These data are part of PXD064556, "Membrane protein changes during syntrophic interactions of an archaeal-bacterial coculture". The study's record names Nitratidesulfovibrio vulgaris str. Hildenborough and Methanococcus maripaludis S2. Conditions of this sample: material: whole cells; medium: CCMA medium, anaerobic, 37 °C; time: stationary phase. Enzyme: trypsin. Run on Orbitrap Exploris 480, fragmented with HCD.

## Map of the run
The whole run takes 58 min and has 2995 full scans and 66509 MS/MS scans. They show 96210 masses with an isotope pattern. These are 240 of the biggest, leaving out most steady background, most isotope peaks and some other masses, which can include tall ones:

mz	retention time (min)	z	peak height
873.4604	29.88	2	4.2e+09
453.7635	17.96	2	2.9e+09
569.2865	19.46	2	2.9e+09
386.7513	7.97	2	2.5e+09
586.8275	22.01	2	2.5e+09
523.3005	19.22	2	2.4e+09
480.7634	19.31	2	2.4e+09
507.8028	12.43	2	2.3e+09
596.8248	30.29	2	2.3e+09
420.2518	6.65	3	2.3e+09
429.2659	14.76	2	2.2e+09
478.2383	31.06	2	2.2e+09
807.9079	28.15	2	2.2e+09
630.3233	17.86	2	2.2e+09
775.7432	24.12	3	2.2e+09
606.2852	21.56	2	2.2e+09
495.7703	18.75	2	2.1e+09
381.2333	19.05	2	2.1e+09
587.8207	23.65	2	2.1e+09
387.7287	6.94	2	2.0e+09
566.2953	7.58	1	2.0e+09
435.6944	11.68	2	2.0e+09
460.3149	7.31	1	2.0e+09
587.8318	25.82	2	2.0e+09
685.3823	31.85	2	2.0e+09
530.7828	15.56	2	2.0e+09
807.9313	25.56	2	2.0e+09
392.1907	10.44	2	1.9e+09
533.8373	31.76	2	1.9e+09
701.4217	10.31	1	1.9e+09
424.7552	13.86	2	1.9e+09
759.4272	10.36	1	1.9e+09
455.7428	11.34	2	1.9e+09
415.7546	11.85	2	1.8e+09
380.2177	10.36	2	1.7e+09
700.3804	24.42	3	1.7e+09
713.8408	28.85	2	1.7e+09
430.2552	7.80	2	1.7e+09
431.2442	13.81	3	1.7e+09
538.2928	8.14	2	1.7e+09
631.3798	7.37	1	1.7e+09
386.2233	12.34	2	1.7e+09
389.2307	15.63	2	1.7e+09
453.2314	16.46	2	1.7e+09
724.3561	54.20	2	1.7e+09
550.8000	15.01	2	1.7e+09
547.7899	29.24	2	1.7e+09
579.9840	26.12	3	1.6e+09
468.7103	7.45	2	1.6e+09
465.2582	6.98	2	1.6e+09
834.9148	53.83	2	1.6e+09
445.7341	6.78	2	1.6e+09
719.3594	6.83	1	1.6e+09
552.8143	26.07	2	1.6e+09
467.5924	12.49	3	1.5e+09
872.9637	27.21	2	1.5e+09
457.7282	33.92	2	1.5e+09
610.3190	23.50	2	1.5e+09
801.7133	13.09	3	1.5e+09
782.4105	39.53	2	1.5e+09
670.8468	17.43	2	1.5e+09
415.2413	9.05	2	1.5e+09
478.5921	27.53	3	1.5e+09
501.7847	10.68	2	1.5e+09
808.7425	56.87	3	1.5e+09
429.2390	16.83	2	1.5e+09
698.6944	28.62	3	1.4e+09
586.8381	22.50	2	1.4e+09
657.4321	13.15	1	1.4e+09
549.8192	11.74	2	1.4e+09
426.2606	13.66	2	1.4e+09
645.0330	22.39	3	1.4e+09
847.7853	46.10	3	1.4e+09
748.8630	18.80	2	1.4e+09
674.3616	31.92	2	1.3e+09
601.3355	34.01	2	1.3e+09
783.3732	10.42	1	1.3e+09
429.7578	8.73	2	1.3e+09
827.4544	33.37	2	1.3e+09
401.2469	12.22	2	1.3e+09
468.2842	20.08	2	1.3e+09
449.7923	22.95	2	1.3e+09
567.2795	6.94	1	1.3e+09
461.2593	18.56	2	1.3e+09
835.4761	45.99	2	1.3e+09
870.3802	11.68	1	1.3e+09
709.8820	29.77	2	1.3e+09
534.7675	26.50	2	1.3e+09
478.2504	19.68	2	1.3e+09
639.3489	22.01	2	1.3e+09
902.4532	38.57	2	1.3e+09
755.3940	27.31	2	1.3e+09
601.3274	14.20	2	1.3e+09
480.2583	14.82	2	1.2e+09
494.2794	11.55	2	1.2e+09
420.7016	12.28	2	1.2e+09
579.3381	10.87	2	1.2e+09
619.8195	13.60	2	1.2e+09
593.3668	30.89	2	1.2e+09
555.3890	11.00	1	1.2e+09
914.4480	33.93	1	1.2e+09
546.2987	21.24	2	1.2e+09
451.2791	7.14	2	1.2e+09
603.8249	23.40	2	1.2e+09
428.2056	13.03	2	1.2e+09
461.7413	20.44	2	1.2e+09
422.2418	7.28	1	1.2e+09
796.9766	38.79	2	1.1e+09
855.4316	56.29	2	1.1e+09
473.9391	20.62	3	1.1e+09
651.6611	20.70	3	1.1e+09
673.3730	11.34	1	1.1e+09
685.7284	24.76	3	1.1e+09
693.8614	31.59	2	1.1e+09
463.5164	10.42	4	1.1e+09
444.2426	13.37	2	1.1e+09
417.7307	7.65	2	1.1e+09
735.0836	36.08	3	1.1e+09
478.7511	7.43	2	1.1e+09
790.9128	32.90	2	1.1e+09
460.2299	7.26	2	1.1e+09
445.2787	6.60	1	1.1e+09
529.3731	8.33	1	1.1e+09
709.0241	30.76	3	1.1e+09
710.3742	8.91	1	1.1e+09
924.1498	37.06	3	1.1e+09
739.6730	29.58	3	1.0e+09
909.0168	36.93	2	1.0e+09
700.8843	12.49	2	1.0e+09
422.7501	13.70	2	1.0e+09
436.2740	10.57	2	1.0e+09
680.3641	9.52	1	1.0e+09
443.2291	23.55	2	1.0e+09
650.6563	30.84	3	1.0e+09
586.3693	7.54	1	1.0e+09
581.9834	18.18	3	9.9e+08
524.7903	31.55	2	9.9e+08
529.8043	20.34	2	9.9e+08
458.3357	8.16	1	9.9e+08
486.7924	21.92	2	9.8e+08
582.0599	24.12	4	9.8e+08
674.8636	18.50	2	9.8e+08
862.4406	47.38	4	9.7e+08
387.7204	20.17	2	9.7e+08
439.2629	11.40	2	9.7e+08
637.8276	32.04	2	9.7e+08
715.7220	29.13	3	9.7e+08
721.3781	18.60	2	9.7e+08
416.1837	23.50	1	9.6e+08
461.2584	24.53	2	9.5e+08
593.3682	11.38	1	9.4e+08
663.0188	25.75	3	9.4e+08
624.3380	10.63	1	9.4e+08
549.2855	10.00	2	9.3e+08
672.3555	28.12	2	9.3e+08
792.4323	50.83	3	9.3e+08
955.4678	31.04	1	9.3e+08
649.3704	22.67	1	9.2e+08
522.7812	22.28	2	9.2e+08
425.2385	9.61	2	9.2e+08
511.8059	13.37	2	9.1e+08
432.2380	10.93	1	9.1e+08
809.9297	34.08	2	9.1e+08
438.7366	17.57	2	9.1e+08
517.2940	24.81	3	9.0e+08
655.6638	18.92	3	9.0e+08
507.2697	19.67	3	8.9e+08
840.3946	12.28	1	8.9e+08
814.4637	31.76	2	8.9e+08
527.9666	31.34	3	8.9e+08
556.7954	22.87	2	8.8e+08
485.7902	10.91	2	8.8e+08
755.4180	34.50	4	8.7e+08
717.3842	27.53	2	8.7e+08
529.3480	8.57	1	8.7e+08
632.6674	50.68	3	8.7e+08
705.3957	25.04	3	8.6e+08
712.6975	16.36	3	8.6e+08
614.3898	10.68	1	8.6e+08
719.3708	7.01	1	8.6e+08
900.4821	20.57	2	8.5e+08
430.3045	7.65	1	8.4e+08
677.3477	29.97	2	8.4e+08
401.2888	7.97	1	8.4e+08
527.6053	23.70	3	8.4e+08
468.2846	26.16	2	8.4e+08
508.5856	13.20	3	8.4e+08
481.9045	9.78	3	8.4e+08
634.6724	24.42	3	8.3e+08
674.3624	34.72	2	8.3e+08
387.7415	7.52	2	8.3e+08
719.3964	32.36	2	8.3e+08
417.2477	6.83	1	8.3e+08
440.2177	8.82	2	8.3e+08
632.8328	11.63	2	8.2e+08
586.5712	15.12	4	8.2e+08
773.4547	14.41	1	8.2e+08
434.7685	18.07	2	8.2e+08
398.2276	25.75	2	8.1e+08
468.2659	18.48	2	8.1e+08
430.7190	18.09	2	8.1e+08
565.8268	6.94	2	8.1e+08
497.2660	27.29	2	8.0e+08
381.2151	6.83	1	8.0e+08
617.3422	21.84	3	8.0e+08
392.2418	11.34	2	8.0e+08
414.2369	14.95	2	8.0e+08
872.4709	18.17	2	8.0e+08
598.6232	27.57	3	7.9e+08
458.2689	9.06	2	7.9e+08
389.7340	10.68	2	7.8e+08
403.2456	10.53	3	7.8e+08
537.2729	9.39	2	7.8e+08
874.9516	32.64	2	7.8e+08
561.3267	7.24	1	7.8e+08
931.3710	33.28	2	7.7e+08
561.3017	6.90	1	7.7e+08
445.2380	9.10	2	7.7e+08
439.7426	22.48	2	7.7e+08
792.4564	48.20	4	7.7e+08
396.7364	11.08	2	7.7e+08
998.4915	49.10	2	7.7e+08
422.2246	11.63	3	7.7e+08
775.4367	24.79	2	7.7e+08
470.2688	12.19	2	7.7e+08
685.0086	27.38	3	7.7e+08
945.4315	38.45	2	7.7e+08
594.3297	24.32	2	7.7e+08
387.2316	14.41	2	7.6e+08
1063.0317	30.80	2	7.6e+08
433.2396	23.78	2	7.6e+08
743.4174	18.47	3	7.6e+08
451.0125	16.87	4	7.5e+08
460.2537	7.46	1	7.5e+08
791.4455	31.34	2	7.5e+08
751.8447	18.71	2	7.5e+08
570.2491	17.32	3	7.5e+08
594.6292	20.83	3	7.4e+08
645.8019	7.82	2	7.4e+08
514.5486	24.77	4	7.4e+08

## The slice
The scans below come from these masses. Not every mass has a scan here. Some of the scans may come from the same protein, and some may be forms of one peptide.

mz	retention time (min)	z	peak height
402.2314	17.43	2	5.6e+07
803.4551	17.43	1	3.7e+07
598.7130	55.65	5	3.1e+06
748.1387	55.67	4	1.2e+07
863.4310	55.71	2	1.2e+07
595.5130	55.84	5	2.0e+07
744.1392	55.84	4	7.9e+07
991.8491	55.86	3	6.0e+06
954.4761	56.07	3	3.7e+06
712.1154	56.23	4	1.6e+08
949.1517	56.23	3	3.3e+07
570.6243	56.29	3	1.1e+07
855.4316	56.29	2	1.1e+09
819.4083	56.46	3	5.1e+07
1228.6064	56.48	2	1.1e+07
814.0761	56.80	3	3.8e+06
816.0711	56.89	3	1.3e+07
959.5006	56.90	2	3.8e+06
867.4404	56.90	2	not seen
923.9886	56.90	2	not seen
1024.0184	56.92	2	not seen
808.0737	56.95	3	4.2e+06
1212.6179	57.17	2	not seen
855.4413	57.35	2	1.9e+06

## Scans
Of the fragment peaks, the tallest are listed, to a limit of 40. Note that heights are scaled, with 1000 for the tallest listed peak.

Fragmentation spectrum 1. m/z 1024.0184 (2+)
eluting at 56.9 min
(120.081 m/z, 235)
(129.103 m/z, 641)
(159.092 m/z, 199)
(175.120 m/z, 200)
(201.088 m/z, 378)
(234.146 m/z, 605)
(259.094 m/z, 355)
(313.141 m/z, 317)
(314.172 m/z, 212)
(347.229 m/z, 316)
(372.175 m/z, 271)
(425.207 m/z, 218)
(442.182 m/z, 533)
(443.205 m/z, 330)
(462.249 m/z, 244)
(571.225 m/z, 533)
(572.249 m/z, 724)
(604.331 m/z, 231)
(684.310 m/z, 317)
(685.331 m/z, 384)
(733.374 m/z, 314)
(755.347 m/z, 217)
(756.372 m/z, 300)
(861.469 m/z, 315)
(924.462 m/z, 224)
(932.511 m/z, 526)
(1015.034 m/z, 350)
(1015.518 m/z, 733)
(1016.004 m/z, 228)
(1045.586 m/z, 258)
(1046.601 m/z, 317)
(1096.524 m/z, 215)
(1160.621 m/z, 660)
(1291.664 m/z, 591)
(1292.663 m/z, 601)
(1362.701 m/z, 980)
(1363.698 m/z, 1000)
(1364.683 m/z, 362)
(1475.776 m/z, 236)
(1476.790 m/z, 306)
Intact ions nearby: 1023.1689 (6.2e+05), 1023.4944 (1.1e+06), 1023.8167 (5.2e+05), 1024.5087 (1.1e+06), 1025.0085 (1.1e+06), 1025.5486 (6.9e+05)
Identified fragments:
234.146: y2 +SK
347.229: y3 +L
462.249: y4 +D
604.331: y6 +AA
733.374: y7 +E
861.469: y8 +K
932.511: y9 +A
1045.586: y10 +I
1160.621: y11 +D
1291.664: y12 +M
1362.701: y13 +A
1475.776: y14 +I
201.088: b2 +EA
314.172: b3 +L
572.249: b5 +EE
685.331: b6 +I
756.372: b7 +A
129.103: y1-H2O
425.207: b4-H2O
1015.518: parent-NH3²⁺
259.094: EE internal
372.175: LEE internal
1292.663: y12+i
1363.698: y13+i
1476.790: y14+i
Rank 1: EALEEIAMDIAKEAADLSK
Est. probability: 0.99
Protein: Archaeal histone A (HMmA, Q6M085, Methanococcus maripaludis)

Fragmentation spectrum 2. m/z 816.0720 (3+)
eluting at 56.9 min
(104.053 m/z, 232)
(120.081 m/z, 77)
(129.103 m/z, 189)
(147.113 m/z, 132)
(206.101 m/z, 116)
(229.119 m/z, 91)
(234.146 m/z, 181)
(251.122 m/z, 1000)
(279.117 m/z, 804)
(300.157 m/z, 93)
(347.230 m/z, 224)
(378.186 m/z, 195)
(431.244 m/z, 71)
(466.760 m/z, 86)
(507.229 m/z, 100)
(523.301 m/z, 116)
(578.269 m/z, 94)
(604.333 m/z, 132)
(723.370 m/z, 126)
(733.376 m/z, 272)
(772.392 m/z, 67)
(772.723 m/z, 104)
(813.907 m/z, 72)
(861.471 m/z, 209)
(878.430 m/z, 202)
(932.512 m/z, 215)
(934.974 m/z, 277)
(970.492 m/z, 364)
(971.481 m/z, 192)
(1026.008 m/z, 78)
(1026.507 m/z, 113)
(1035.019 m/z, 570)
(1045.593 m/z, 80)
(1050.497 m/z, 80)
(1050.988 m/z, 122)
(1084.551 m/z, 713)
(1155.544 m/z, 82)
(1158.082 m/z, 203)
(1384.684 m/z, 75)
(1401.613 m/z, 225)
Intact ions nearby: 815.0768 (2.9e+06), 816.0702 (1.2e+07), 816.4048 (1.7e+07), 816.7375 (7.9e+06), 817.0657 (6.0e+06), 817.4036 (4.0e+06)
Identified fragments: no ion series assigned
Rank 1: not identified

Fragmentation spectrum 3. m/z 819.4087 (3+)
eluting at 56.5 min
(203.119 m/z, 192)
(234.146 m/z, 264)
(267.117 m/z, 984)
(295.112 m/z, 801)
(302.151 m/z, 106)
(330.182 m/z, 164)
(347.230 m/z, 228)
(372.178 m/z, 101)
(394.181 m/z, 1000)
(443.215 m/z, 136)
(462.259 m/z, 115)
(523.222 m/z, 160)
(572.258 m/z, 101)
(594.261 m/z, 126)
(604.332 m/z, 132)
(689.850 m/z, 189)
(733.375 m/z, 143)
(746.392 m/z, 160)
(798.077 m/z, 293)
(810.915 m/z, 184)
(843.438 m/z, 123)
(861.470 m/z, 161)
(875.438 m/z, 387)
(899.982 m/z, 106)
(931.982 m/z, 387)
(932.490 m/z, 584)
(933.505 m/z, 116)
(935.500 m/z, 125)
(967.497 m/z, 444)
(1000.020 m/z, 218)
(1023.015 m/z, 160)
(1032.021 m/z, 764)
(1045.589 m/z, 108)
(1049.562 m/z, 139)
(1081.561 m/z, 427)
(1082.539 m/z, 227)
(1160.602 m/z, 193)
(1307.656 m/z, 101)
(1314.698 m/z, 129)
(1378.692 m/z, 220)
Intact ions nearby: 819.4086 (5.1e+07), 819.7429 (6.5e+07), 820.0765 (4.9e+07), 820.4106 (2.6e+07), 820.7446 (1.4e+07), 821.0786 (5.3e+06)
Compared with scan 1, this peptide measures about 409.18 Da heavier. Recurring here: that scan's y2, y3, y4, y6, y7, y8 and y10.
Identified fragments:
234.146: y2 +SK
347.230: y3 +L
462.259: y4 +D
604.332: y6 +AA
733.375: y7 +E
861.470: y8 +K
1045.589: y10 +IA
1307.656: y12 +M(ox)D
1378.692: y13 +A
689.850: y13²⁺
746.392: y14²⁺ +I
810.915: y15²⁺ +E
875.438: y16²⁺ +E
931.982: y17²⁺ +L
967.497: y18²⁺ +A
1032.021: y19²⁺ +E
1081.561: y20²⁺ +V
295.112: b2 +M(ox)F
394.181: b3 +V
523.222: b4 +E
594.261: b5 +A
1314.698: y13-CH4SO
843.438: y16-CH4SO²⁺
899.982: y17-CH4SO²⁺
935.500: y18-CH4SO²⁺
1000.020: y19-CH4SO²⁺
1023.015: y19-H2O²⁺
330.182: b3-CH4SO
267.117: a2
798.077: parent-CH4SO³⁺
372.178: LEE internal
443.215: EALE internal
932.490: y17²⁺+i
Rank 1: M(ox)FVEALEEIAM(ox)DIAKEAADLSK
Est. probability: 0.99
Protein: Archaeal histone A (HMmA, Q6M085, Methanococcus maripaludis)

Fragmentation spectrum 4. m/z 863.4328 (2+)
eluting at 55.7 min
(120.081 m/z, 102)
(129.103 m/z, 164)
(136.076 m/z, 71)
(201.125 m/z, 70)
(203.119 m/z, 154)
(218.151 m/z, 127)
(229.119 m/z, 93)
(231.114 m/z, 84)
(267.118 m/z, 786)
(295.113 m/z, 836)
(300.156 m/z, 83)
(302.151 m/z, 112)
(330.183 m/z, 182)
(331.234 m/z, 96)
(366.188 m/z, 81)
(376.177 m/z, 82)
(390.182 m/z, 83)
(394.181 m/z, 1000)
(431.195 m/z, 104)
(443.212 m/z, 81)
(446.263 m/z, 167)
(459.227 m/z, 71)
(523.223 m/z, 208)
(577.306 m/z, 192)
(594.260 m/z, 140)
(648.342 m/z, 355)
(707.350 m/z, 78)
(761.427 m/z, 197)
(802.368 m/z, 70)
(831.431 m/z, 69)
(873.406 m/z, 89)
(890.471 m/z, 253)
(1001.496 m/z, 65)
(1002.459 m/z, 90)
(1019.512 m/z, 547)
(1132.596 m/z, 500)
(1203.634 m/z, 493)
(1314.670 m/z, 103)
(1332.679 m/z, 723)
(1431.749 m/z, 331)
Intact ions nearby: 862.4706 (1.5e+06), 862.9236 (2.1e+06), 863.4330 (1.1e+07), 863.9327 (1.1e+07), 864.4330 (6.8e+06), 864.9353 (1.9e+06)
Compared with scan 3, the neutral mass is about 730.35 Da lighter. The peaks in common include that scan's b2, b3, b4 and b5. Shifted by that mass: that scan's y12 to 577.306 (y5 here), y13 to 648.342 (y6 here).
Identified fragments:
218.151: y2 +AK
331.234: y3 +I
446.263: y4 +D
577.306: y5 +M
648.342: y6 +A
761.427: y7 +I
890.471: y8 +E
1019.512: y9 +E
1132.596: y10 +L
1203.634: y11 +A
1332.679: y12 +E
1431.749: y13 +V
295.113: b2 +M(ox)F
394.181: b3 +V
523.223: b4 +E
594.260: b5 +A
707.350: b6 +L
129.103: y1-H2O
201.125: y2-NH3
1001.496: y9-H2O
1314.670: y12-H2O
231.114: b2-CH4SO
330.183: b3-CH4SO
459.227: b4-CH4SO
267.118: a2
366.188: a3
831.431: parent-CH4SO²⁺
229.119: VE internal
300.156: VEA internal
431.195: IAMD internal
120.081: immonium F
Rank 1: M(ox)FVEALEEIAMDIAK
Est. probability: 0.99
Protein: Archaeal histone A (HMmA, Q6M085, Methanococcus maripaludis)

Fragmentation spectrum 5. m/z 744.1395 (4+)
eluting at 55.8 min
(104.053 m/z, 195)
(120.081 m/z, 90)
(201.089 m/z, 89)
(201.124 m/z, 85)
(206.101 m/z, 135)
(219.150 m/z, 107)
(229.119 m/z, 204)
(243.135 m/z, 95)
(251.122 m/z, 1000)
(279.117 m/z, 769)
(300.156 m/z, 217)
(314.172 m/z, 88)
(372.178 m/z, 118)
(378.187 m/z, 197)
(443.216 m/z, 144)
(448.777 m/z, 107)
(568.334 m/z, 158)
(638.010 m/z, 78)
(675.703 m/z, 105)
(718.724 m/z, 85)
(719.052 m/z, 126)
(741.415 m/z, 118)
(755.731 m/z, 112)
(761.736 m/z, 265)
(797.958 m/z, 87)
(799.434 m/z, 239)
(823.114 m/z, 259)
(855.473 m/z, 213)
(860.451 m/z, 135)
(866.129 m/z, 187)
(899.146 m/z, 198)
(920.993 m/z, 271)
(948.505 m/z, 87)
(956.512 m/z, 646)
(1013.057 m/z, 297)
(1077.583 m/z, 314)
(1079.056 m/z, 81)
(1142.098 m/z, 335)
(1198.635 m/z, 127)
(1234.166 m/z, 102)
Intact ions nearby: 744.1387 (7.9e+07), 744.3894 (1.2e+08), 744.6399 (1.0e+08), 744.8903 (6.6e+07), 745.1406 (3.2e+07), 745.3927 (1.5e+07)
Identified fragments:
568.334: y5
448.777: y8²⁺ +LSK
741.415: y14²⁺
797.958: y15²⁺ +I
855.473: y16²⁺ +D
920.993: y17²⁺ +M
956.512: y18²⁺ +A
638.010: y18³⁺
1013.057: y19²⁺ +I
675.703: y19³⁺
1077.583: y20²⁺ +E
718.724: y20³⁺
1142.098: y21²⁺ +E
761.736: y21³⁺
1198.635: y22²⁺ +L
799.434: y22³⁺
1234.166: y23²⁺ +A
823.114: y23³⁺
866.129: y24³⁺ +E
899.146: y25³⁺ +V
279.117: b2 +MF
378.187: b3 +V
251.122: a2
201.089: EA internal
201.124: LS internal
229.119: VE internal
243.135: LE internal
300.156: VEA internal
314.172: EAL internal
372.178: LEE internal
443.216: EALE internal
104.053: immonium M
120.081: immonium F
719.052: y20³⁺+i
Rank 1: MFVEALEEIAMDIAKEAADLSKHAGRK
Est. probability: 0.99
Protein: Archaeal histone A (HMmA, Q6M085, Methanococcus maripaludis)

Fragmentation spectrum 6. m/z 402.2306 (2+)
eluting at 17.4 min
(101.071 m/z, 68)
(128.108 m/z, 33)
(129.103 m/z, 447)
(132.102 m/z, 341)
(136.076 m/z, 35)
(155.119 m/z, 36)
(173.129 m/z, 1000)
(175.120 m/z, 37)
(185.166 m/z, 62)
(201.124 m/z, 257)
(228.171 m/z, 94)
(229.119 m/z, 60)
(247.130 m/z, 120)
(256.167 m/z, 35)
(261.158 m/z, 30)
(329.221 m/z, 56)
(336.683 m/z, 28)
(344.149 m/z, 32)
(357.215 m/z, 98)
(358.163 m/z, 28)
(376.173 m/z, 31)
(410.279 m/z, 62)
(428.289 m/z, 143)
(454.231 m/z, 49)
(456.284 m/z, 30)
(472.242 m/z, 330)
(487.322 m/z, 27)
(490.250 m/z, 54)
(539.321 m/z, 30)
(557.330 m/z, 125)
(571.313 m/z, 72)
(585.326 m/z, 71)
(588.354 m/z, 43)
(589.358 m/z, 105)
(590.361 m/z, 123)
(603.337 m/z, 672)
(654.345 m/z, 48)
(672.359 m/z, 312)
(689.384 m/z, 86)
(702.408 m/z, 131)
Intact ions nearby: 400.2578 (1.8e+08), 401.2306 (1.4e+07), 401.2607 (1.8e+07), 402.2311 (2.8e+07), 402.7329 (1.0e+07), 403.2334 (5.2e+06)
Identified fragments:
132.102: y1 +I
247.130: y2 +D
376.173: y3 +E
603.337: y5 +KV
702.408: y6 +V
201.124: b2 +TV
329.221: b3 +K
428.289: b4 +V
557.330: b5 +E
672.359: b6 +D
336.683: b6²⁺
229.119: y2-H2O
358.163: y3-H2O
585.326: y5-H2O
410.279: b4-H2O
539.321: b5-H2O
654.345: b6-H2O
173.129: a2
228.171: VK internal
344.149: VED internal
357.215: KVE internal
456.284: VKVE internal
472.242: KVED internal
Rank 1: TVKVEDI
Est. probability: 0.99
Protein: Archaeal histone A (HMmA, Q6M085, Methanococcus maripaludis)

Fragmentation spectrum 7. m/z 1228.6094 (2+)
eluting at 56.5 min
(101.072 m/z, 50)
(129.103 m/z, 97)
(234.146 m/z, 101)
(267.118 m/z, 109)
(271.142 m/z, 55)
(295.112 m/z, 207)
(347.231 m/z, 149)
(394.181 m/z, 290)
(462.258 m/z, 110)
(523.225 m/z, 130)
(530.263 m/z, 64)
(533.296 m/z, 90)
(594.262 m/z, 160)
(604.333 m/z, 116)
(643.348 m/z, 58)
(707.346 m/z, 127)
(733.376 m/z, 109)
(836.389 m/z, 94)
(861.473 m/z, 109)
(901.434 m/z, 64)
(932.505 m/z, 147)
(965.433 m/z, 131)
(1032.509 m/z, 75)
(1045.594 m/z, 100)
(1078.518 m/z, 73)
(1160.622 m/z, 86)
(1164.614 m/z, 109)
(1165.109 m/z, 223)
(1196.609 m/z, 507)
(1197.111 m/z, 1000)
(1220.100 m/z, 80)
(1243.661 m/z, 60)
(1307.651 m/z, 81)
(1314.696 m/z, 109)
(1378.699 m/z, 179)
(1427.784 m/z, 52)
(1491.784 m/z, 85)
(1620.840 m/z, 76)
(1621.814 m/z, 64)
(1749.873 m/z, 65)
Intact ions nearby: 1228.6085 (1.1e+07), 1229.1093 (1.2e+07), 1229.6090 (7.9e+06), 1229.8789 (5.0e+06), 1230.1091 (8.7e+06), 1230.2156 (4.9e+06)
Same neutral mass as scan 3, in a different charge state and at about the same time. Shared peaks include that scan's y3, y4, y6, y7, y8, y10, y12 and y13.
Identified fragments:
234.146: y2 +SK
347.231: y3 +L
462.258: y4 +D
533.296: y5 +A
604.333: y6 +A
733.376: y7 +E
861.473: y8 +K
932.505: y9 +A
1045.594: y10 +I
1160.622: y11 +D
1307.651: y12 +M(ox)
1378.699: y13 +A
1491.784: y14 +I
1749.873: y16 +EE
295.112: b2 +M(ox)F
394.181: b3 +V
523.225: b4 +E
594.262: b5 +A
707.346: b6 +L
836.389: b7 +E
965.433: b8 +E
1078.518: b9 +I
129.103: y1-H2O
1243.661: y12-CH4SO
1314.696: y13-CH4SO
1427.784: y14-CH4SO
530.263: b5-CH4SO
643.348: b6-CH4SO
901.434: b8-CH4SO
267.118: a2
1196.609: parent-CH4SO²⁺
1220.100: parent-NH3²⁺
1197.111: parent-CH4SO²⁺+i
Rank 1: M(ox)FVEALEEIAM(ox)DIAKEAADLSK
Est. probability: 0.99
Protein: Archaeal histone A (HMmA, Q6M085, Methanococcus maripaludis)

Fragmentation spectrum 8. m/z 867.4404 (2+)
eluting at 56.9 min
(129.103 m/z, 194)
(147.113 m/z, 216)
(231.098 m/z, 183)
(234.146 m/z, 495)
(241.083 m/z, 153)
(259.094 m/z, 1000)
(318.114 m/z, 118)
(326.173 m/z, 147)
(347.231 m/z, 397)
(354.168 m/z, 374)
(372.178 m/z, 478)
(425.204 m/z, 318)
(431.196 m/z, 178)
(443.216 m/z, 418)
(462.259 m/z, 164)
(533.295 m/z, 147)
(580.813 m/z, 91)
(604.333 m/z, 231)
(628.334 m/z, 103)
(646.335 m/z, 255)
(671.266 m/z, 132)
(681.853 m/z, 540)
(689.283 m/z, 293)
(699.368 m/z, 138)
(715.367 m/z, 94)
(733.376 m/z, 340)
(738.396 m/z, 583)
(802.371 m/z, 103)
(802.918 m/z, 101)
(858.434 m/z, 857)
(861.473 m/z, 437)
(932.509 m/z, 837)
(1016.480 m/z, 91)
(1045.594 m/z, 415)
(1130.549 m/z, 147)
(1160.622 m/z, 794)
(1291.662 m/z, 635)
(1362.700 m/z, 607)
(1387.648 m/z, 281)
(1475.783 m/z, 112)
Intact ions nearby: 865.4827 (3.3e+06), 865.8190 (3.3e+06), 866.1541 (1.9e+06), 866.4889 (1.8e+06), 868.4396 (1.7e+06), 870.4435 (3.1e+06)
Compared with scan 1, the neutral mass is about 313.16 Da lighter. Shared peaks include scan 1's y7, y8, y9, y10, y11, y12, y13 and y14. Moved by the same mass: scan 1's b5 to 259.094 (b2 here), b6 to 372.178 (b3 here), b7 to 443.216 (b4 here).
Identified fragments:
147.113: y1 +K
234.146: y2 +S
347.231: y3 +L
462.259: y4 +D
533.295: y5 +A
604.333: y6 +A
733.376: y7 +E
861.473: y8 +K
932.509: y9 +A
1045.594: y10 +I
1160.622: y11 +D
580.813: y11²⁺
1291.662: y12 +M
646.335: y12²⁺
1362.700: y13 +A
681.853: y13²⁺
1475.783: y14 +I
738.396: y14²⁺
802.918: y15²⁺ +E
259.094: b2 +EE
372.178: b3 +I
443.216: b4 +A
689.283: b6 +MD
802.371: b7 +I
1130.549: b10 +AKE
1387.648: b13 +AAD
129.103: y1-H2O
715.367: y7-H2O
241.083: b2-H2O
354.168: b3-H2O
425.204: b4-H2O
231.098: a2
858.434: parent-H2O²⁺
318.114: AMD internal
431.196: IAMD internal
Rank 1: EEIAMDIAKEAADLSK
Est. probability: 0.99
Protein: Archaeal histone A (HMmA, Q6M085, Methanococcus maripaludis)

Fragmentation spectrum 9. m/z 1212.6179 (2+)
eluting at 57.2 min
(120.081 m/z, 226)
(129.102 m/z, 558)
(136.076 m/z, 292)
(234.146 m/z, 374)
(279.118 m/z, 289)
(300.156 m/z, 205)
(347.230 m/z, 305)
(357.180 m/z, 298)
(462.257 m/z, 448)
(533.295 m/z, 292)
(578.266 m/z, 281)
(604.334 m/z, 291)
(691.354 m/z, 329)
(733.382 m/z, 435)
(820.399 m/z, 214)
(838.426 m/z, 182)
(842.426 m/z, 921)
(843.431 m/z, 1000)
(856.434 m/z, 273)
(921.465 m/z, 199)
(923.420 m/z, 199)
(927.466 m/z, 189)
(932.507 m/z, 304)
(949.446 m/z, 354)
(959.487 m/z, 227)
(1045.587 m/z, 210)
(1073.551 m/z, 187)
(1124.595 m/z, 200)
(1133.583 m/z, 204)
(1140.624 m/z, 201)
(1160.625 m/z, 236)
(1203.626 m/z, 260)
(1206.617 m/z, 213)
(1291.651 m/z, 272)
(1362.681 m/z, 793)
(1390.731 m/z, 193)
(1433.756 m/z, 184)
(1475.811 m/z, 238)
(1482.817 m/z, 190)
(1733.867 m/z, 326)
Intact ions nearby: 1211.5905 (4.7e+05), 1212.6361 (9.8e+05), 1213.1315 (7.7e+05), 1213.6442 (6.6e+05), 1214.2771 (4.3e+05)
Relative to scan 7, the neutral mass is about 31.98 Da lighter. Recurring here: that scan's y3, y4, y5, y6, y7, y9, y10 and y11.
Identified fragments:
234.146: y2 +SK
347.230: y3 +L
462.257: y4 +D
533.295: y5 +A
604.334: y6 +A
733.382: y7 +E
932.507: y9 +AK
1045.587: y10 +I
1160.625: y11 +D
1291.651: y12 +M
1362.681: y13 +A
1733.867: y16 +EEI
959.487: y18²⁺ +AL
1073.551: y20²⁺ +VE
279.118: b2 +MF
578.266: b5 +VEA
691.354: b6 +L
820.399: b7 +E
949.446: b8 +E
129.102: y1-H2O
300.156: VEA internal
120.081: immonium F
Rank 1: MFVEALEEIAMDIAKEAADLSK
Est. probability: 0.99
Protein: Archaeal histone A (HMmA, Q6M085, Methanococcus maripaludis)

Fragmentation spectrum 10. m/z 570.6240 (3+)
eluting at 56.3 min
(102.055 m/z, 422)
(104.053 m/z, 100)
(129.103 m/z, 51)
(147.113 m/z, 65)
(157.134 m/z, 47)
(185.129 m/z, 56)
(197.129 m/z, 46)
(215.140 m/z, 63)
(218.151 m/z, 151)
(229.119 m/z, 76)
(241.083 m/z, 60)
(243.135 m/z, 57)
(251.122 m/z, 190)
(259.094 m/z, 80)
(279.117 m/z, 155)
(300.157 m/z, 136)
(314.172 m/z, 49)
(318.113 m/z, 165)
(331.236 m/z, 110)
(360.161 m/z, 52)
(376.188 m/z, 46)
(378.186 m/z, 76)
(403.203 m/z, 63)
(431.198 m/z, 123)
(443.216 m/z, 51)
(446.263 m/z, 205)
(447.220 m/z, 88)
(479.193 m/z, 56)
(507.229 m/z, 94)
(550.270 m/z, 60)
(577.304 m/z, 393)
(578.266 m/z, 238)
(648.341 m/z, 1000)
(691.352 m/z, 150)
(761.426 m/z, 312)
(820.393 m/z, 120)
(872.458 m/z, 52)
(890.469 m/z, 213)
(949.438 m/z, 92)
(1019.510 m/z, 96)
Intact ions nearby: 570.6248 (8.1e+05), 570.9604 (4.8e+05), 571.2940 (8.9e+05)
Against scan 4, this peptide measures about 16.00 Da lighter. Recurring here: scan 4's y2, y3, y4, y5, y6, y7, y8 and y9. Moved by the same mass: scan 4's b2 to 279.117, b3 to 378.186, b4 to 507.229, b5 to 578.266, b6 to 691.352.
Identified fragments:
147.113: y1 +K
218.151: y2 +A
331.236: y3 +I
446.263: y4 +D
577.304: y5 +M
648.341: y6 +A
761.426: y7 +I
890.469: y8 +E
1019.510: y9 +E
279.117: b2 +MF
378.186: b3 +V
507.229: b4 +E
578.266: b5 +A
691.352: b6 +L
820.393: b7 +E
949.438: b8 +E
129.103: y1-H2O
872.458: y8-H2O
251.122: a2
550.270: a5
157.134: AL-CO internal
185.129: AL internal
215.140: LE-CO internal
229.119: VE internal
241.083: EE-H2O internal
243.135: LE internal
259.094: EE internal
300.157: VEA internal
314.172: EAL internal
318.113: AMD internal
360.161: MDI internal
376.188: FVE internal
431.198: IAMD internal
443.216: EALE internal
102.055: immonium E
104.053: immonium M
Rank 1: MFVEALEEIAMDIAK
Est. probability: 0.99
Protein: Archaeal histone A (HMmA, Q6M085, Methanococcus maripaludis)

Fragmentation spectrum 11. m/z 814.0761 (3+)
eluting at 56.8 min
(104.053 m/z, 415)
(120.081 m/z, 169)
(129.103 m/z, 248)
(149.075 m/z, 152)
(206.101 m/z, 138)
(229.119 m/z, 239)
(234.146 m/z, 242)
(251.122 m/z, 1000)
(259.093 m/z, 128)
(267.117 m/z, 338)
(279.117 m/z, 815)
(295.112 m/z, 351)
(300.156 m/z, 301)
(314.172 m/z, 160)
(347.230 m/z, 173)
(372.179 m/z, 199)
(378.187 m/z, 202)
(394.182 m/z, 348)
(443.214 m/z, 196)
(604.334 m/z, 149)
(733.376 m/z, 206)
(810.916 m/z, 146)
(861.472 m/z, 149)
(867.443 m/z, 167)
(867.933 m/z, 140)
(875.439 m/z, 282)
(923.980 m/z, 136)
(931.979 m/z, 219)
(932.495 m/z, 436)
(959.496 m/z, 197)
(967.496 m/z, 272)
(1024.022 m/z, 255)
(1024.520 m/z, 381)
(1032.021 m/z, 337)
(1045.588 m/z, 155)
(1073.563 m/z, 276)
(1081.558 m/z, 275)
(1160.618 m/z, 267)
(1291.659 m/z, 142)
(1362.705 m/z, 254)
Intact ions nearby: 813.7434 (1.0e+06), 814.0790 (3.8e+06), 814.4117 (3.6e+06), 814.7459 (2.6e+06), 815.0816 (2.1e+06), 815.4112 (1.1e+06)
Compared with scan 7, the neutral mass is about 16.00 Da lighter. The peaks in common include scan 7's b3, y2, y3, y6, y7, y8, y10 and y11. Moved by the same mass: scan 7's y12 to 1291.659, y13 to 1362.705.
Identified fragments:
234.146: y2 +SK
347.230: y3 +L
604.334: y6 +AAD
733.376: y7 +E
861.472: y8 +K
1045.588: y10 +IA
1160.618: y11 +D
1291.659: y12 +M
1362.705: y13 +A
867.443: y16²⁺ +EEI
923.980: y17²⁺ +L
959.496: y18²⁺ +A
1024.022: y19²⁺ +E
1073.563: y20²⁺ +V
295.112: b2 +M(ox)F
394.182: b3 +V
129.103: y1-H2O
267.117: a2
229.119: VE internal
259.093: EE internal
300.156: VEA internal
314.172: EAL internal
372.179: LEE internal
443.214: EALE internal
104.053: immonium M
120.081: immonium F
1024.520: y19²⁺+i
Rank 1: M(ox)FVEALEEIAMDIAKEAADLSK
Est. probability: 0.85
Close rivals: MFVEALEEIAM(ox)DIAKEAADLSK, probability 0.15
Localization is not certain.
Protein: Archaeal histone A (HMmA, Q6M085, Methanococcus maripaludis)

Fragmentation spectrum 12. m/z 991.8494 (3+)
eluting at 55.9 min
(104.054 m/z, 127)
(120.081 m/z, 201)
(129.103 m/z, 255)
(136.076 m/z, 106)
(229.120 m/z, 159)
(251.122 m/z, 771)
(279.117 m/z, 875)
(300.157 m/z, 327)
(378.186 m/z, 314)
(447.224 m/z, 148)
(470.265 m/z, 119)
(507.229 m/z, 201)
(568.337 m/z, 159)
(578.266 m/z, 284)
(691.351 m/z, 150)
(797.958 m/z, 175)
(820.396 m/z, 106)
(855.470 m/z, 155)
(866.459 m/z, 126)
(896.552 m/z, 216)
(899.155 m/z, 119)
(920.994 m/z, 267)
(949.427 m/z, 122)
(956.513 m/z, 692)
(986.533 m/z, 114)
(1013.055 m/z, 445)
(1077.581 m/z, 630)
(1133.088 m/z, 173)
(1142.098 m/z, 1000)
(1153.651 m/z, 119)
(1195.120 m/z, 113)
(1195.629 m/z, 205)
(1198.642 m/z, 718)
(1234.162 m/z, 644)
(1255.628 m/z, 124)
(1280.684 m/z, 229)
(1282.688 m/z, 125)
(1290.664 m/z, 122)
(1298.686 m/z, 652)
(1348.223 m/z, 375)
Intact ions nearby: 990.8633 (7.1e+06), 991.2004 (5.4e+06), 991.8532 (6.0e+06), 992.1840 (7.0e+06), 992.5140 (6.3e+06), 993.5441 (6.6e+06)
The same neutral mass as scan 5, in a different charge state and at about the same time. Recurring here: scan 5's y16²⁺, y17²⁺, y18²⁺, y19²⁺, y20²⁺, y21²⁺, y22²⁺ and y23²⁺.
Identified fragments:
568.337: y5
896.552: y8 +LSK
1153.651: y11 +AAD
1282.688: y12 +E
797.958: y15²⁺ +IAK
855.470: y16²⁺ +D
920.994: y17²⁺ +M
956.513: y18²⁺ +A
1013.055: y19²⁺ +I
1077.581: y20²⁺ +E
1142.098: y21²⁺ +E
1198.642: y22²⁺ +L
1234.162: y23²⁺ +A
1298.686: y24²⁺ +E
1348.223: y25²⁺ +V
279.117: b2 +MF
378.186: b3 +V
507.229: b4 +E
578.266: b5 +A
691.351: b6 +L
820.396: b7 +E
129.103: y1-H2O
1133.088: y21-H2O²⁺
251.122: a2
229.120: VE internal
300.157: VEA internal
447.224: FVEA internal
104.054: immonium M
120.081: immonium F
Rank 1: MFVEALEEIAMDIAKEAADLSKHAGRK
Est. probability: 0.99
Protein: Archaeal histone A (HMmA, Q6M085, Methanococcus maripaludis)

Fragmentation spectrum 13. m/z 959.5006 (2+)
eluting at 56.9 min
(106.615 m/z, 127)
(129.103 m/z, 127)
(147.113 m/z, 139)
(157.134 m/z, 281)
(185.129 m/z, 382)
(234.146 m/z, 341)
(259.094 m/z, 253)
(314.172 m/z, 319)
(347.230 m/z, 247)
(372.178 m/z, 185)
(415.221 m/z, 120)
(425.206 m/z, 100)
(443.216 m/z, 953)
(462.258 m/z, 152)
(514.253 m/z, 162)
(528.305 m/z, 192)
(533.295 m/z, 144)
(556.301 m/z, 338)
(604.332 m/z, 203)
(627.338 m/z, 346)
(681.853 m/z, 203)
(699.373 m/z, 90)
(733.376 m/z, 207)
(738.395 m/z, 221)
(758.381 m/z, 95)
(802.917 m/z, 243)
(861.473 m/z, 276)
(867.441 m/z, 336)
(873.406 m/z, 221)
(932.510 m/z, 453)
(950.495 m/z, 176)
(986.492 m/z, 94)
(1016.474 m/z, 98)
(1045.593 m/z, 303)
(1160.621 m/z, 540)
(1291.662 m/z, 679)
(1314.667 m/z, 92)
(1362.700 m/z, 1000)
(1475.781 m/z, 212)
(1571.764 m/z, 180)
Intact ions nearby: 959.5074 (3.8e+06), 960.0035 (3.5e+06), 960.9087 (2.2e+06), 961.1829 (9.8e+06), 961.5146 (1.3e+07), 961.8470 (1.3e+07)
Relative to scan 1, this peptide measures about 129.04 Da lighter. Recurring here: scan 1's y7, y8, y9, y10, y11, y12, y13 and y14. Moved by the same mass: scan 1's b5 to 443.216 (b4 here), b6 to 556.301 (b5 here), b7 to 627.338 (b6 here).
Identified fragments:
147.113: y1 +K
234.146: y2 +S
347.230: y3 +L
462.258: y4 +D
533.295: y5 +A
604.332: y6 +A
733.376: y7 +E
861.473: y8 +K
932.510: y9 +A
1045.593: y10 +I
1160.621: y11 +D
1291.662: y12 +M
1362.700: y13 +A
681.853: y13²⁺
1475.781: y14 +I
738.395: y14²⁺
802.917: y15²⁺ +E
867.441: y16²⁺ +E
185.129: b2 +AL
314.172: b3 +E
443.216: b4 +E
556.301: b5 +I
627.338: b6 +A
758.381: b7 +M
873.406: b8 +D
986.492: b9 +I
1314.667: b12 +AKE
1571.764: b15 +AAD
129.103: y1-H2O
425.206: b4-H2O
157.134: a2
415.221: a4
528.305: a5
950.495: parent-H2O²⁺
259.094: EE internal
372.178: LEE internal
Rank 1: ALEEIAMDIAKEAADLSK
Est. probability: 0.99
Protein: Archaeal histone A (HMmA, Q6M085, Methanococcus maripaludis)

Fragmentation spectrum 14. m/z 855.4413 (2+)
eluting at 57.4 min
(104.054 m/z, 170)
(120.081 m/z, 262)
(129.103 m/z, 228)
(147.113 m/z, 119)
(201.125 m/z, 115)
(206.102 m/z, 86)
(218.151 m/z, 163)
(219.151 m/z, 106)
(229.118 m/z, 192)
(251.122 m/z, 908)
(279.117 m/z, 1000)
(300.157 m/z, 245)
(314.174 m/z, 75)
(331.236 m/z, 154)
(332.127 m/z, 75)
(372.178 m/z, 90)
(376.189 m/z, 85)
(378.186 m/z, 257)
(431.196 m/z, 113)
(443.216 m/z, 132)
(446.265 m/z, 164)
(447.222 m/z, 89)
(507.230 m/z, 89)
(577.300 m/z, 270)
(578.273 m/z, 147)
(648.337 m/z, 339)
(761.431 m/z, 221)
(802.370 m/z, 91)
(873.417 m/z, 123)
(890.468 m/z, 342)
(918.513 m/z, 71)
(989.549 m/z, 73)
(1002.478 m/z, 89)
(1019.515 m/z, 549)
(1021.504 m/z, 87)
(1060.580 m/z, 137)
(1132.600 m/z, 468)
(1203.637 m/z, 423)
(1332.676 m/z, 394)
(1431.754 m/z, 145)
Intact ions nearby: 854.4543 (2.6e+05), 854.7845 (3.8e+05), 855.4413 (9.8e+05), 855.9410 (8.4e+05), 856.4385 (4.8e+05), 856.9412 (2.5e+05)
The same neutral mass as scan 10, at another charge. The peaks in common include scan 10's y2, y3, y4, y5, y6, y7, y8 and y9.
Identified fragments:
147.113: y1 +K
218.151: y2 +A
331.236: y3 +I
446.265: y4 +D
577.300: y5 +M
648.337: y6 +A
761.431: y7 +I
890.468: y8 +E
1019.515: y9 +E
1132.600: y10 +L
1203.637: y11 +A
1332.676: y12 +E
1431.754: y13 +V
279.117: b2 +MF
378.186: b3 +V
507.230: b4 +E
578.273: b5 +A
129.103: y1-H2O
201.125: y2-NH3
1002.478: y9-NH3
251.122: a2
229.118: VE internal
300.157: VEA internal
314.174: EAL internal
372.178: LEE internal
376.189: FVE internal
431.196: IAMD internal
443.216: EALE internal
104.054: immonium M
120.081: immonium F
Rank 1: MFVEALEEIAMDIAK
Est. probability: 0.90
Protein: Archaeal histone A (HMmA, Q6M085, Methanococcus maripaludis)

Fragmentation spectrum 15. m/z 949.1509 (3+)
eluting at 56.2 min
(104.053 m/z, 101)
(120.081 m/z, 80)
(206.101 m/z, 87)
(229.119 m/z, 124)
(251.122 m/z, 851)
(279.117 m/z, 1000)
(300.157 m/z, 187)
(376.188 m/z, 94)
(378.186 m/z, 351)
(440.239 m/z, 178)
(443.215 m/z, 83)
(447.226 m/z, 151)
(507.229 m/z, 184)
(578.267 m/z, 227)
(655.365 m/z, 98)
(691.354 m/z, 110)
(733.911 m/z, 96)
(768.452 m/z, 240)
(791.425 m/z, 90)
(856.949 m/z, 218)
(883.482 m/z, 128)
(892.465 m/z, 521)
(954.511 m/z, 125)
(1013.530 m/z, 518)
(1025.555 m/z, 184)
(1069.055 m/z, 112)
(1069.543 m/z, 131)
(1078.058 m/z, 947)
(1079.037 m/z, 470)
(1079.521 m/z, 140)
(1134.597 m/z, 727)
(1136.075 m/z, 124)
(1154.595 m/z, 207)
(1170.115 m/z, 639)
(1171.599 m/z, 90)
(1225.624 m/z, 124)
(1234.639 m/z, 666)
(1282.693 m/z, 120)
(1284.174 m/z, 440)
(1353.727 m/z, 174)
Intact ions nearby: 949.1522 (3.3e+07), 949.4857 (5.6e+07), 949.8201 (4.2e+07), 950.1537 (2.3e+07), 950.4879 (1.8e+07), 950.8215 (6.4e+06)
Against scan 12, the neutral mass is about 128.10 Da lighter. Shared peaks include scan 12's b2, b3, b4, b5 and b6. Moved by the same mass, divided by the ion's charge: that scan's y5 to 440.239 (y4 here), y8 to 768.452 (y7 here), y11 to 1025.555 (y10 here), y12 to 1154.595 (y11 here), y15²⁺ to 733.911 (y14²⁺ here).
Identified fragments:
440.239: y4
655.365: y6 +SK
768.452: y7 +L
883.482: y8 +D
954.511: y9 +A
1025.555: y10 +A
1154.595: y11 +E
1282.693: y12 +K
1353.727: y13 +A
733.911: y14²⁺ +I
791.425: y15²⁺ +D
856.949: y16²⁺ +M
892.465: y17²⁺ +A
1013.530: y19²⁺ +EI
1078.058: y20²⁺ +E
1134.597: y21²⁺ +L
1170.115: y22²⁺ +A
1234.639: y23²⁺ +E
1284.174: y24²⁺ +V
279.117: b2 +MF
378.186: b3 +V
507.229: b4 +E
578.267: b5 +A
691.354: b6 +L
1069.055: y20-H2O²⁺
1069.543: y20-NH3²⁺
1225.624: y23-H2O²⁺
251.122: a2
229.119: VE internal
300.157: VEA internal
376.188: FVE internal
443.215: EALE internal
447.226: FVEA internal
104.053: immonium M
120.081: immonium F
Rank 1: MFVEALEEIAMDIAKEAADLSKHAGR
Est. probability: 0.99
Protein: Archaeal histone A (HMmA, Q6M085, Methanococcus maripaludis)

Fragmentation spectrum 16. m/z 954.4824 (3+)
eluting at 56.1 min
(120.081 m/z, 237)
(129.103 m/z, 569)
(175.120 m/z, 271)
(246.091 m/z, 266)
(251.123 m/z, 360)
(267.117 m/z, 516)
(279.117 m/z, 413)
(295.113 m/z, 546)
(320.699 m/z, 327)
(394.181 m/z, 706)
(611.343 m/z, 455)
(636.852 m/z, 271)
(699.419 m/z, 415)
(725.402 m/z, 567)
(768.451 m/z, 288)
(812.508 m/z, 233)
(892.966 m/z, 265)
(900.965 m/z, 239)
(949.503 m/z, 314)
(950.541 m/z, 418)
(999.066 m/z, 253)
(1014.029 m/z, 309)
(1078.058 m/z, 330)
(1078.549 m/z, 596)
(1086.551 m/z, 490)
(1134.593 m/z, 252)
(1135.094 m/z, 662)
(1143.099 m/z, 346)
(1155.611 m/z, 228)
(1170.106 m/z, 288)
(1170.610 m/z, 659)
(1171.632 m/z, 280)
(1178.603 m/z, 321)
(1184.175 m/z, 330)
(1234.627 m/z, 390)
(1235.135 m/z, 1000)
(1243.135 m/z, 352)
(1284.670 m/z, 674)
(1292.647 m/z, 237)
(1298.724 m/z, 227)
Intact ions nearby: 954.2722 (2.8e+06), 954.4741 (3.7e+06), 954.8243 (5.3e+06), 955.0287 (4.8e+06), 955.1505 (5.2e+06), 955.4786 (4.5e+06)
Relative to scan 15, this peptide measures about 15.99 Da heavier. The peaks in common include that scan's y7, y20²⁺, y21²⁺, y22²⁺ and y23²⁺. Shifted by that mass: scan 15's b2 to 295.113, b3 to 394.181.
Identified fragments:
175.120: y1 +R
768.451: y7
1078.058: y20²⁺
1134.593: y21²⁺ +L
1170.106: y22²⁺ +A
1234.627: y23²⁺ +E
295.113: b2 +M(ox)F
394.181: b3 +V
725.402: y14-NH3²⁺
267.117: a2
120.081: immonium F
1135.094: y21²⁺+i
1170.610: y22²⁺+i
1235.135: y23²⁺+i
Rank 1: M(ox)FVEALEEIAMDIAKEAADLSKHAGR
Est. probability: 0.90
Protein: Archaeal histone A (HMmA, Q6M085, Methanococcus maripaludis)

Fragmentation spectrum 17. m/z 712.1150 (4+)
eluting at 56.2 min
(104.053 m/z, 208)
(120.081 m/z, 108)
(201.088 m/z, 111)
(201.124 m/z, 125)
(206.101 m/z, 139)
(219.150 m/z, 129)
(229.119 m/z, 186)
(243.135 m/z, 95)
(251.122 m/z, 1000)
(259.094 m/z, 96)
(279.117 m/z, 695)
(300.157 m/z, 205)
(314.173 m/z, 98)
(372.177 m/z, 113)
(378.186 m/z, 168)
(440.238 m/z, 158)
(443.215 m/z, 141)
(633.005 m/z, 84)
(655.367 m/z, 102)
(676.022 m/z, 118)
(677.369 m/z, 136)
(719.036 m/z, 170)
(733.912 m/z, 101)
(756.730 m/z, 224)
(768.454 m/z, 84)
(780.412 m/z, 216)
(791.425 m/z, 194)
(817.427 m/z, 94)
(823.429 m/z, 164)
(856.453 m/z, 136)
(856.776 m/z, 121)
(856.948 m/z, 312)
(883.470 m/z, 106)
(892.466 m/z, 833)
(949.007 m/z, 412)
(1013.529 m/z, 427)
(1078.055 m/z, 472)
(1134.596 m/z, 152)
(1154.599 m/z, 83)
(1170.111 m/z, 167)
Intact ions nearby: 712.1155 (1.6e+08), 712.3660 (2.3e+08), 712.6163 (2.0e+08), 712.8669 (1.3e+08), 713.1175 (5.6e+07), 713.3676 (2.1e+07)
Same neutral mass as scan 15, at another charge and at about the same time. Recurring here: that scan's y14²⁺, y15²⁺, y16²⁺, y17²⁺, y19²⁺, y20²⁺, y21²⁺ and y22²⁺.
Identified fragments:
440.238: y4
655.367: y6 +SK
768.454: y7 +L
1154.599: y11
677.369: y13²⁺ +AK
733.912: y14²⁺ +I
791.425: y15²⁺ +D
856.948: y16²⁺ +M
892.466: y17²⁺ +A
949.007: y18²⁺ +I
633.005: y18³⁺
1013.529: y19²⁺ +E
676.022: y19³⁺
1078.055: y20²⁺ +E
719.036: y20³⁺
1134.596: y21²⁺ +L
756.730: y21³⁺
1170.111: y22²⁺ +A
780.412: y22³⁺
823.429: y23³⁺ +E
856.453: y24³⁺ +V
279.117: b2 +MF
378.186: b3 +V
251.122: a2
201.088: EA internal
201.124: LS internal
229.119: VE internal
243.135: LE internal
259.094: EE internal
300.157: VEA internal
314.173: EAL internal
372.177: LEE internal
443.215: EALE internal
104.053: immonium M
120.081: immonium F
Rank 1: MFVEALEEIAMDIAKEAADLSKHAGR
Est. probability: 0.99
Protein: Archaeal histone A (HMmA, Q6M085, Methanococcus maripaludis)

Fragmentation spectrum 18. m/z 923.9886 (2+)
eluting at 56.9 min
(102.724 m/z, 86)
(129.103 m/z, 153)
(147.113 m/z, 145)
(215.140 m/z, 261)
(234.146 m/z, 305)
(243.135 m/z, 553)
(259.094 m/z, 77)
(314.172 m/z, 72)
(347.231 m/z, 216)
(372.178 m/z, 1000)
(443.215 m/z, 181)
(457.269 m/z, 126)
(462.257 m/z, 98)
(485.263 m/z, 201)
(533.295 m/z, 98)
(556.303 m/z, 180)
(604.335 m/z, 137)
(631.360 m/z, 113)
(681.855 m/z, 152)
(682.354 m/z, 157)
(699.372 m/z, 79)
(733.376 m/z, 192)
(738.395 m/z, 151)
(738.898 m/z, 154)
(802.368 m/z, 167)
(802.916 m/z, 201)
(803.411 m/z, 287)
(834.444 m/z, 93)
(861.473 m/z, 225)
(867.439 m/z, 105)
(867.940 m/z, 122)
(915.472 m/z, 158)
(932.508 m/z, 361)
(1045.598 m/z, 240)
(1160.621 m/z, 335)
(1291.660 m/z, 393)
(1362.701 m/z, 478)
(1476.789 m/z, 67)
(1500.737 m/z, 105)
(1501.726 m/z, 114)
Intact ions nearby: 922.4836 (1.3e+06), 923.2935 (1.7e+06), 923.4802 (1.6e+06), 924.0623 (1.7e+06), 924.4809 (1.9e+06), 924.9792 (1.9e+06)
Compared with scan 13, this peptide measures about 71.02 Da lighter. Recurring here: that scan's y10, y11, y12, y13, y13²⁺, y14²⁺, y15²⁺ and y16²⁺. Shifted by that mass: scan 13's b6 to 556.303 (b5 here), b8 to 802.368 (b7 here), b15 to 1500.737 (b14 here).
Identified fragments:
147.113: y1 +K
234.146: y2 +S
347.231: y3 +L
462.257: y4 +D
533.295: y5 +A
604.335: y6 +A
733.376: y7 +E
861.473: y8 +K
932.508: y9 +A
1045.598: y10 +I
1160.621: y11 +D
1291.660: y12 +M
1362.701: y13 +A
681.855: y13²⁺
738.395: y14²⁺ +I
802.916: y15²⁺ +E
867.439: y16²⁺ +E
243.135: b2 +LE
372.178: b3 +E
485.263: b4 +I
556.303: b5 +A
802.368: b7 +MD
1500.737: b14
129.103: y1-H2O
215.140: a2
457.269: a4
915.472: parent-NH3²⁺
259.094: EE internal
314.172: EIA internal
443.215: EEIA internal
682.354: y13²⁺+i
738.898: y14²⁺+i
803.411: y15²⁺+i
867.940: y16²⁺+i
Rank 1: LEEIAMDIAKEAADLSK
Est. probability: 0.99
Protein: Archaeal histone A (HMmA, Q6M085, Methanococcus maripaludis)

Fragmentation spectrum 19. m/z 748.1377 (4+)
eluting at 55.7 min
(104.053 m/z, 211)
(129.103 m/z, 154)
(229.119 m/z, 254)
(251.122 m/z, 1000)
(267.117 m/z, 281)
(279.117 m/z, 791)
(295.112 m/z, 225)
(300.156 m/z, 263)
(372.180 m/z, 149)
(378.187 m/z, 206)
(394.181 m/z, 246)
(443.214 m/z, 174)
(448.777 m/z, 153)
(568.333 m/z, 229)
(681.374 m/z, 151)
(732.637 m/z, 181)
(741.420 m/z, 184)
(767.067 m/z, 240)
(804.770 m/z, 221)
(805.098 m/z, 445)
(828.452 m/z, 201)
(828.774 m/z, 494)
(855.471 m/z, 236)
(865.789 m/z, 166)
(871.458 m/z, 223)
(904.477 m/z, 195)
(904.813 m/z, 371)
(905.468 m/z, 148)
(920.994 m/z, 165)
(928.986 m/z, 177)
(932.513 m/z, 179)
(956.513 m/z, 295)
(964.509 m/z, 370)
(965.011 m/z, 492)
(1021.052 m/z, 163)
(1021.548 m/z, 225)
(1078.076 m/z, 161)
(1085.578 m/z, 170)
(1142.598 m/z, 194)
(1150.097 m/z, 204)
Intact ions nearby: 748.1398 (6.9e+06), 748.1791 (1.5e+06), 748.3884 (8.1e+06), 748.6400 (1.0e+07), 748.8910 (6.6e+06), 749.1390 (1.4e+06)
Relative to scan 5, this peptide measures about 15.99 Da heavier. Recurring here: scan 5's b2, b3, y5, y8²⁺, y14²⁺ and y16²⁺. Moved by the same mass, divided by the ion's charge: scan 5's y17²⁺ to 928.986, y18²⁺ to 964.509, y19²⁺ to 1021.052, y20²⁺ to 1085.578, y21²⁺ to 1150.097.
Identified fragments:
568.333: y5
448.777: y8²⁺ +LSK
741.420: y14²⁺
855.471: y16²⁺ +DI
928.986: y17²⁺ +M(ox)
964.509: y18²⁺ +A
1021.052: y19²⁺ +I
1085.578: y20²⁺ +E
1150.097: y21²⁺ +E
767.067: y21³⁺
804.770: y22³⁺ +L
871.458: y24³⁺ +EA
904.477: y25³⁺ +V
279.117: b2 +MF
378.187: b3 +V
129.103: y1-H2O
932.513: y18-CH4SO²⁺
251.122: a2
229.119: VE internal
300.156: VEA internal
372.180: LEE internal
443.214: EALE internal
104.053: immonium M
805.098: y22³⁺+i
904.813: y25³⁺+i
965.011: y18²⁺+i
1021.548: y19²⁺+i
Rank 1: MFVEALEEIAM(ox)DIAKEAADLSKHAGRK
Est. probability: 0.99
Protein: Archaeal histone A (HMmA, Q6M085, Methanococcus maripaludis)

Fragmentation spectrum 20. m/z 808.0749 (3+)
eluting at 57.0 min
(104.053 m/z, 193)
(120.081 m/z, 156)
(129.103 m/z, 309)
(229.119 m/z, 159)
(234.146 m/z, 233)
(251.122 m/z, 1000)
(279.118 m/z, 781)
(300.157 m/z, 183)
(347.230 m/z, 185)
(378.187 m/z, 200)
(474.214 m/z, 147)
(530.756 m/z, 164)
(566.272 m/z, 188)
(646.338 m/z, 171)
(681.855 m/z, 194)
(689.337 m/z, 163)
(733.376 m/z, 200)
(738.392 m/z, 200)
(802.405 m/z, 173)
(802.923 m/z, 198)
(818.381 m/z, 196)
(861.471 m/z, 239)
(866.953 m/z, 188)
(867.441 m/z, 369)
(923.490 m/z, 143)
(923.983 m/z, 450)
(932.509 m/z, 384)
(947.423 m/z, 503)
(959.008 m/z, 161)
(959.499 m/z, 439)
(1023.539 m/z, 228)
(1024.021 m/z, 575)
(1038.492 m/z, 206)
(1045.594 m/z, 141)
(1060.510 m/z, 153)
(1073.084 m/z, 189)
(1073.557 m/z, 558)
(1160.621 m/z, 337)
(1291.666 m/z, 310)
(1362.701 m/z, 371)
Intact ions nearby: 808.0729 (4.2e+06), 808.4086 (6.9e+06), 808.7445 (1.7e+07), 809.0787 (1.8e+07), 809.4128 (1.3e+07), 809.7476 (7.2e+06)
Identified fragments: no ion series assigned
Rank 1: no peptide assigned

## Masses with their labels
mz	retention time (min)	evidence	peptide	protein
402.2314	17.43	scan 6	TVKVEDI	HMmA
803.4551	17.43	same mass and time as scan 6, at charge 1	TVKVEDI	HMmA
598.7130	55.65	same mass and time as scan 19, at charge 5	MFVEALEEIAM(ox)DIAKEAADLSKHAGRK	HMmA
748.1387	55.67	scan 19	MFVEALEEIAM(ox)DIAKEAADLSKHAGRK	HMmA
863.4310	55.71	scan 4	M(ox)FVEALEEIAMDIAK	HMmA
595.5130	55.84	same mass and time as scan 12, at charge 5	MFVEALEEIAMDIAKEAADLSKHAGRK	HMmA
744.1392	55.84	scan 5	MFVEALEEIAMDIAKEAADLSKHAGRK	HMmA
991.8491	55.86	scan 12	MFVEALEEIAMDIAKEAADLSKHAGRK	HMmA
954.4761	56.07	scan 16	M(ox)FVEALEEIAMDIAKEAADLSKHAGR	HMmA
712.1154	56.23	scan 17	MFVEALEEIAMDIAKEAADLSKHAGR	HMmA
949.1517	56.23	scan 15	MFVEALEEIAMDIAKEAADLSKHAGR	HMmA
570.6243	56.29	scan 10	MFVEALEEIAMDIAK	HMmA
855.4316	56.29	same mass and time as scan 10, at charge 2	MFVEALEEIAMDIAK	HMmA
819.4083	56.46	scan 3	M(ox)FVEALEEIAM(ox)DIAKEAADLSK	HMmA
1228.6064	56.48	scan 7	M(ox)FVEALEEIAM(ox)DIAKEAADLSK	HMmA
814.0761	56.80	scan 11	M(ox)FVEALEEIAMDIAKEAADLSK (site uncertain)	HMmA
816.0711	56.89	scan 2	unknown	-
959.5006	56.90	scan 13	ALEEIAMDIAKEAADLSK	HMmA
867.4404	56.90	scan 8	EEIAMDIAKEAADLSK	HMmA
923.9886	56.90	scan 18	LEEIAMDIAKEAADLSK	HMmA
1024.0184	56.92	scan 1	EALEEIAMDIAKEAADLSK	HMmA
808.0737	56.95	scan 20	unknown	-
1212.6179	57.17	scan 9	MFVEALEEIAMDIAKEAADLSK	HMmA
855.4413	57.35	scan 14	MFVEALEEIAMDIAK	HMmA

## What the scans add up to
- Scans 1, 3, 4, 5, 6, 7, 8, 9, 10, 11, 12, 13, 14, 15, 16, 17, 18 and 19: 9 peptides of Archaeal histone A (HMmA, Q6M085, Methanococcus maripaludis). These scans cover residues 28-61 of its 67 residues.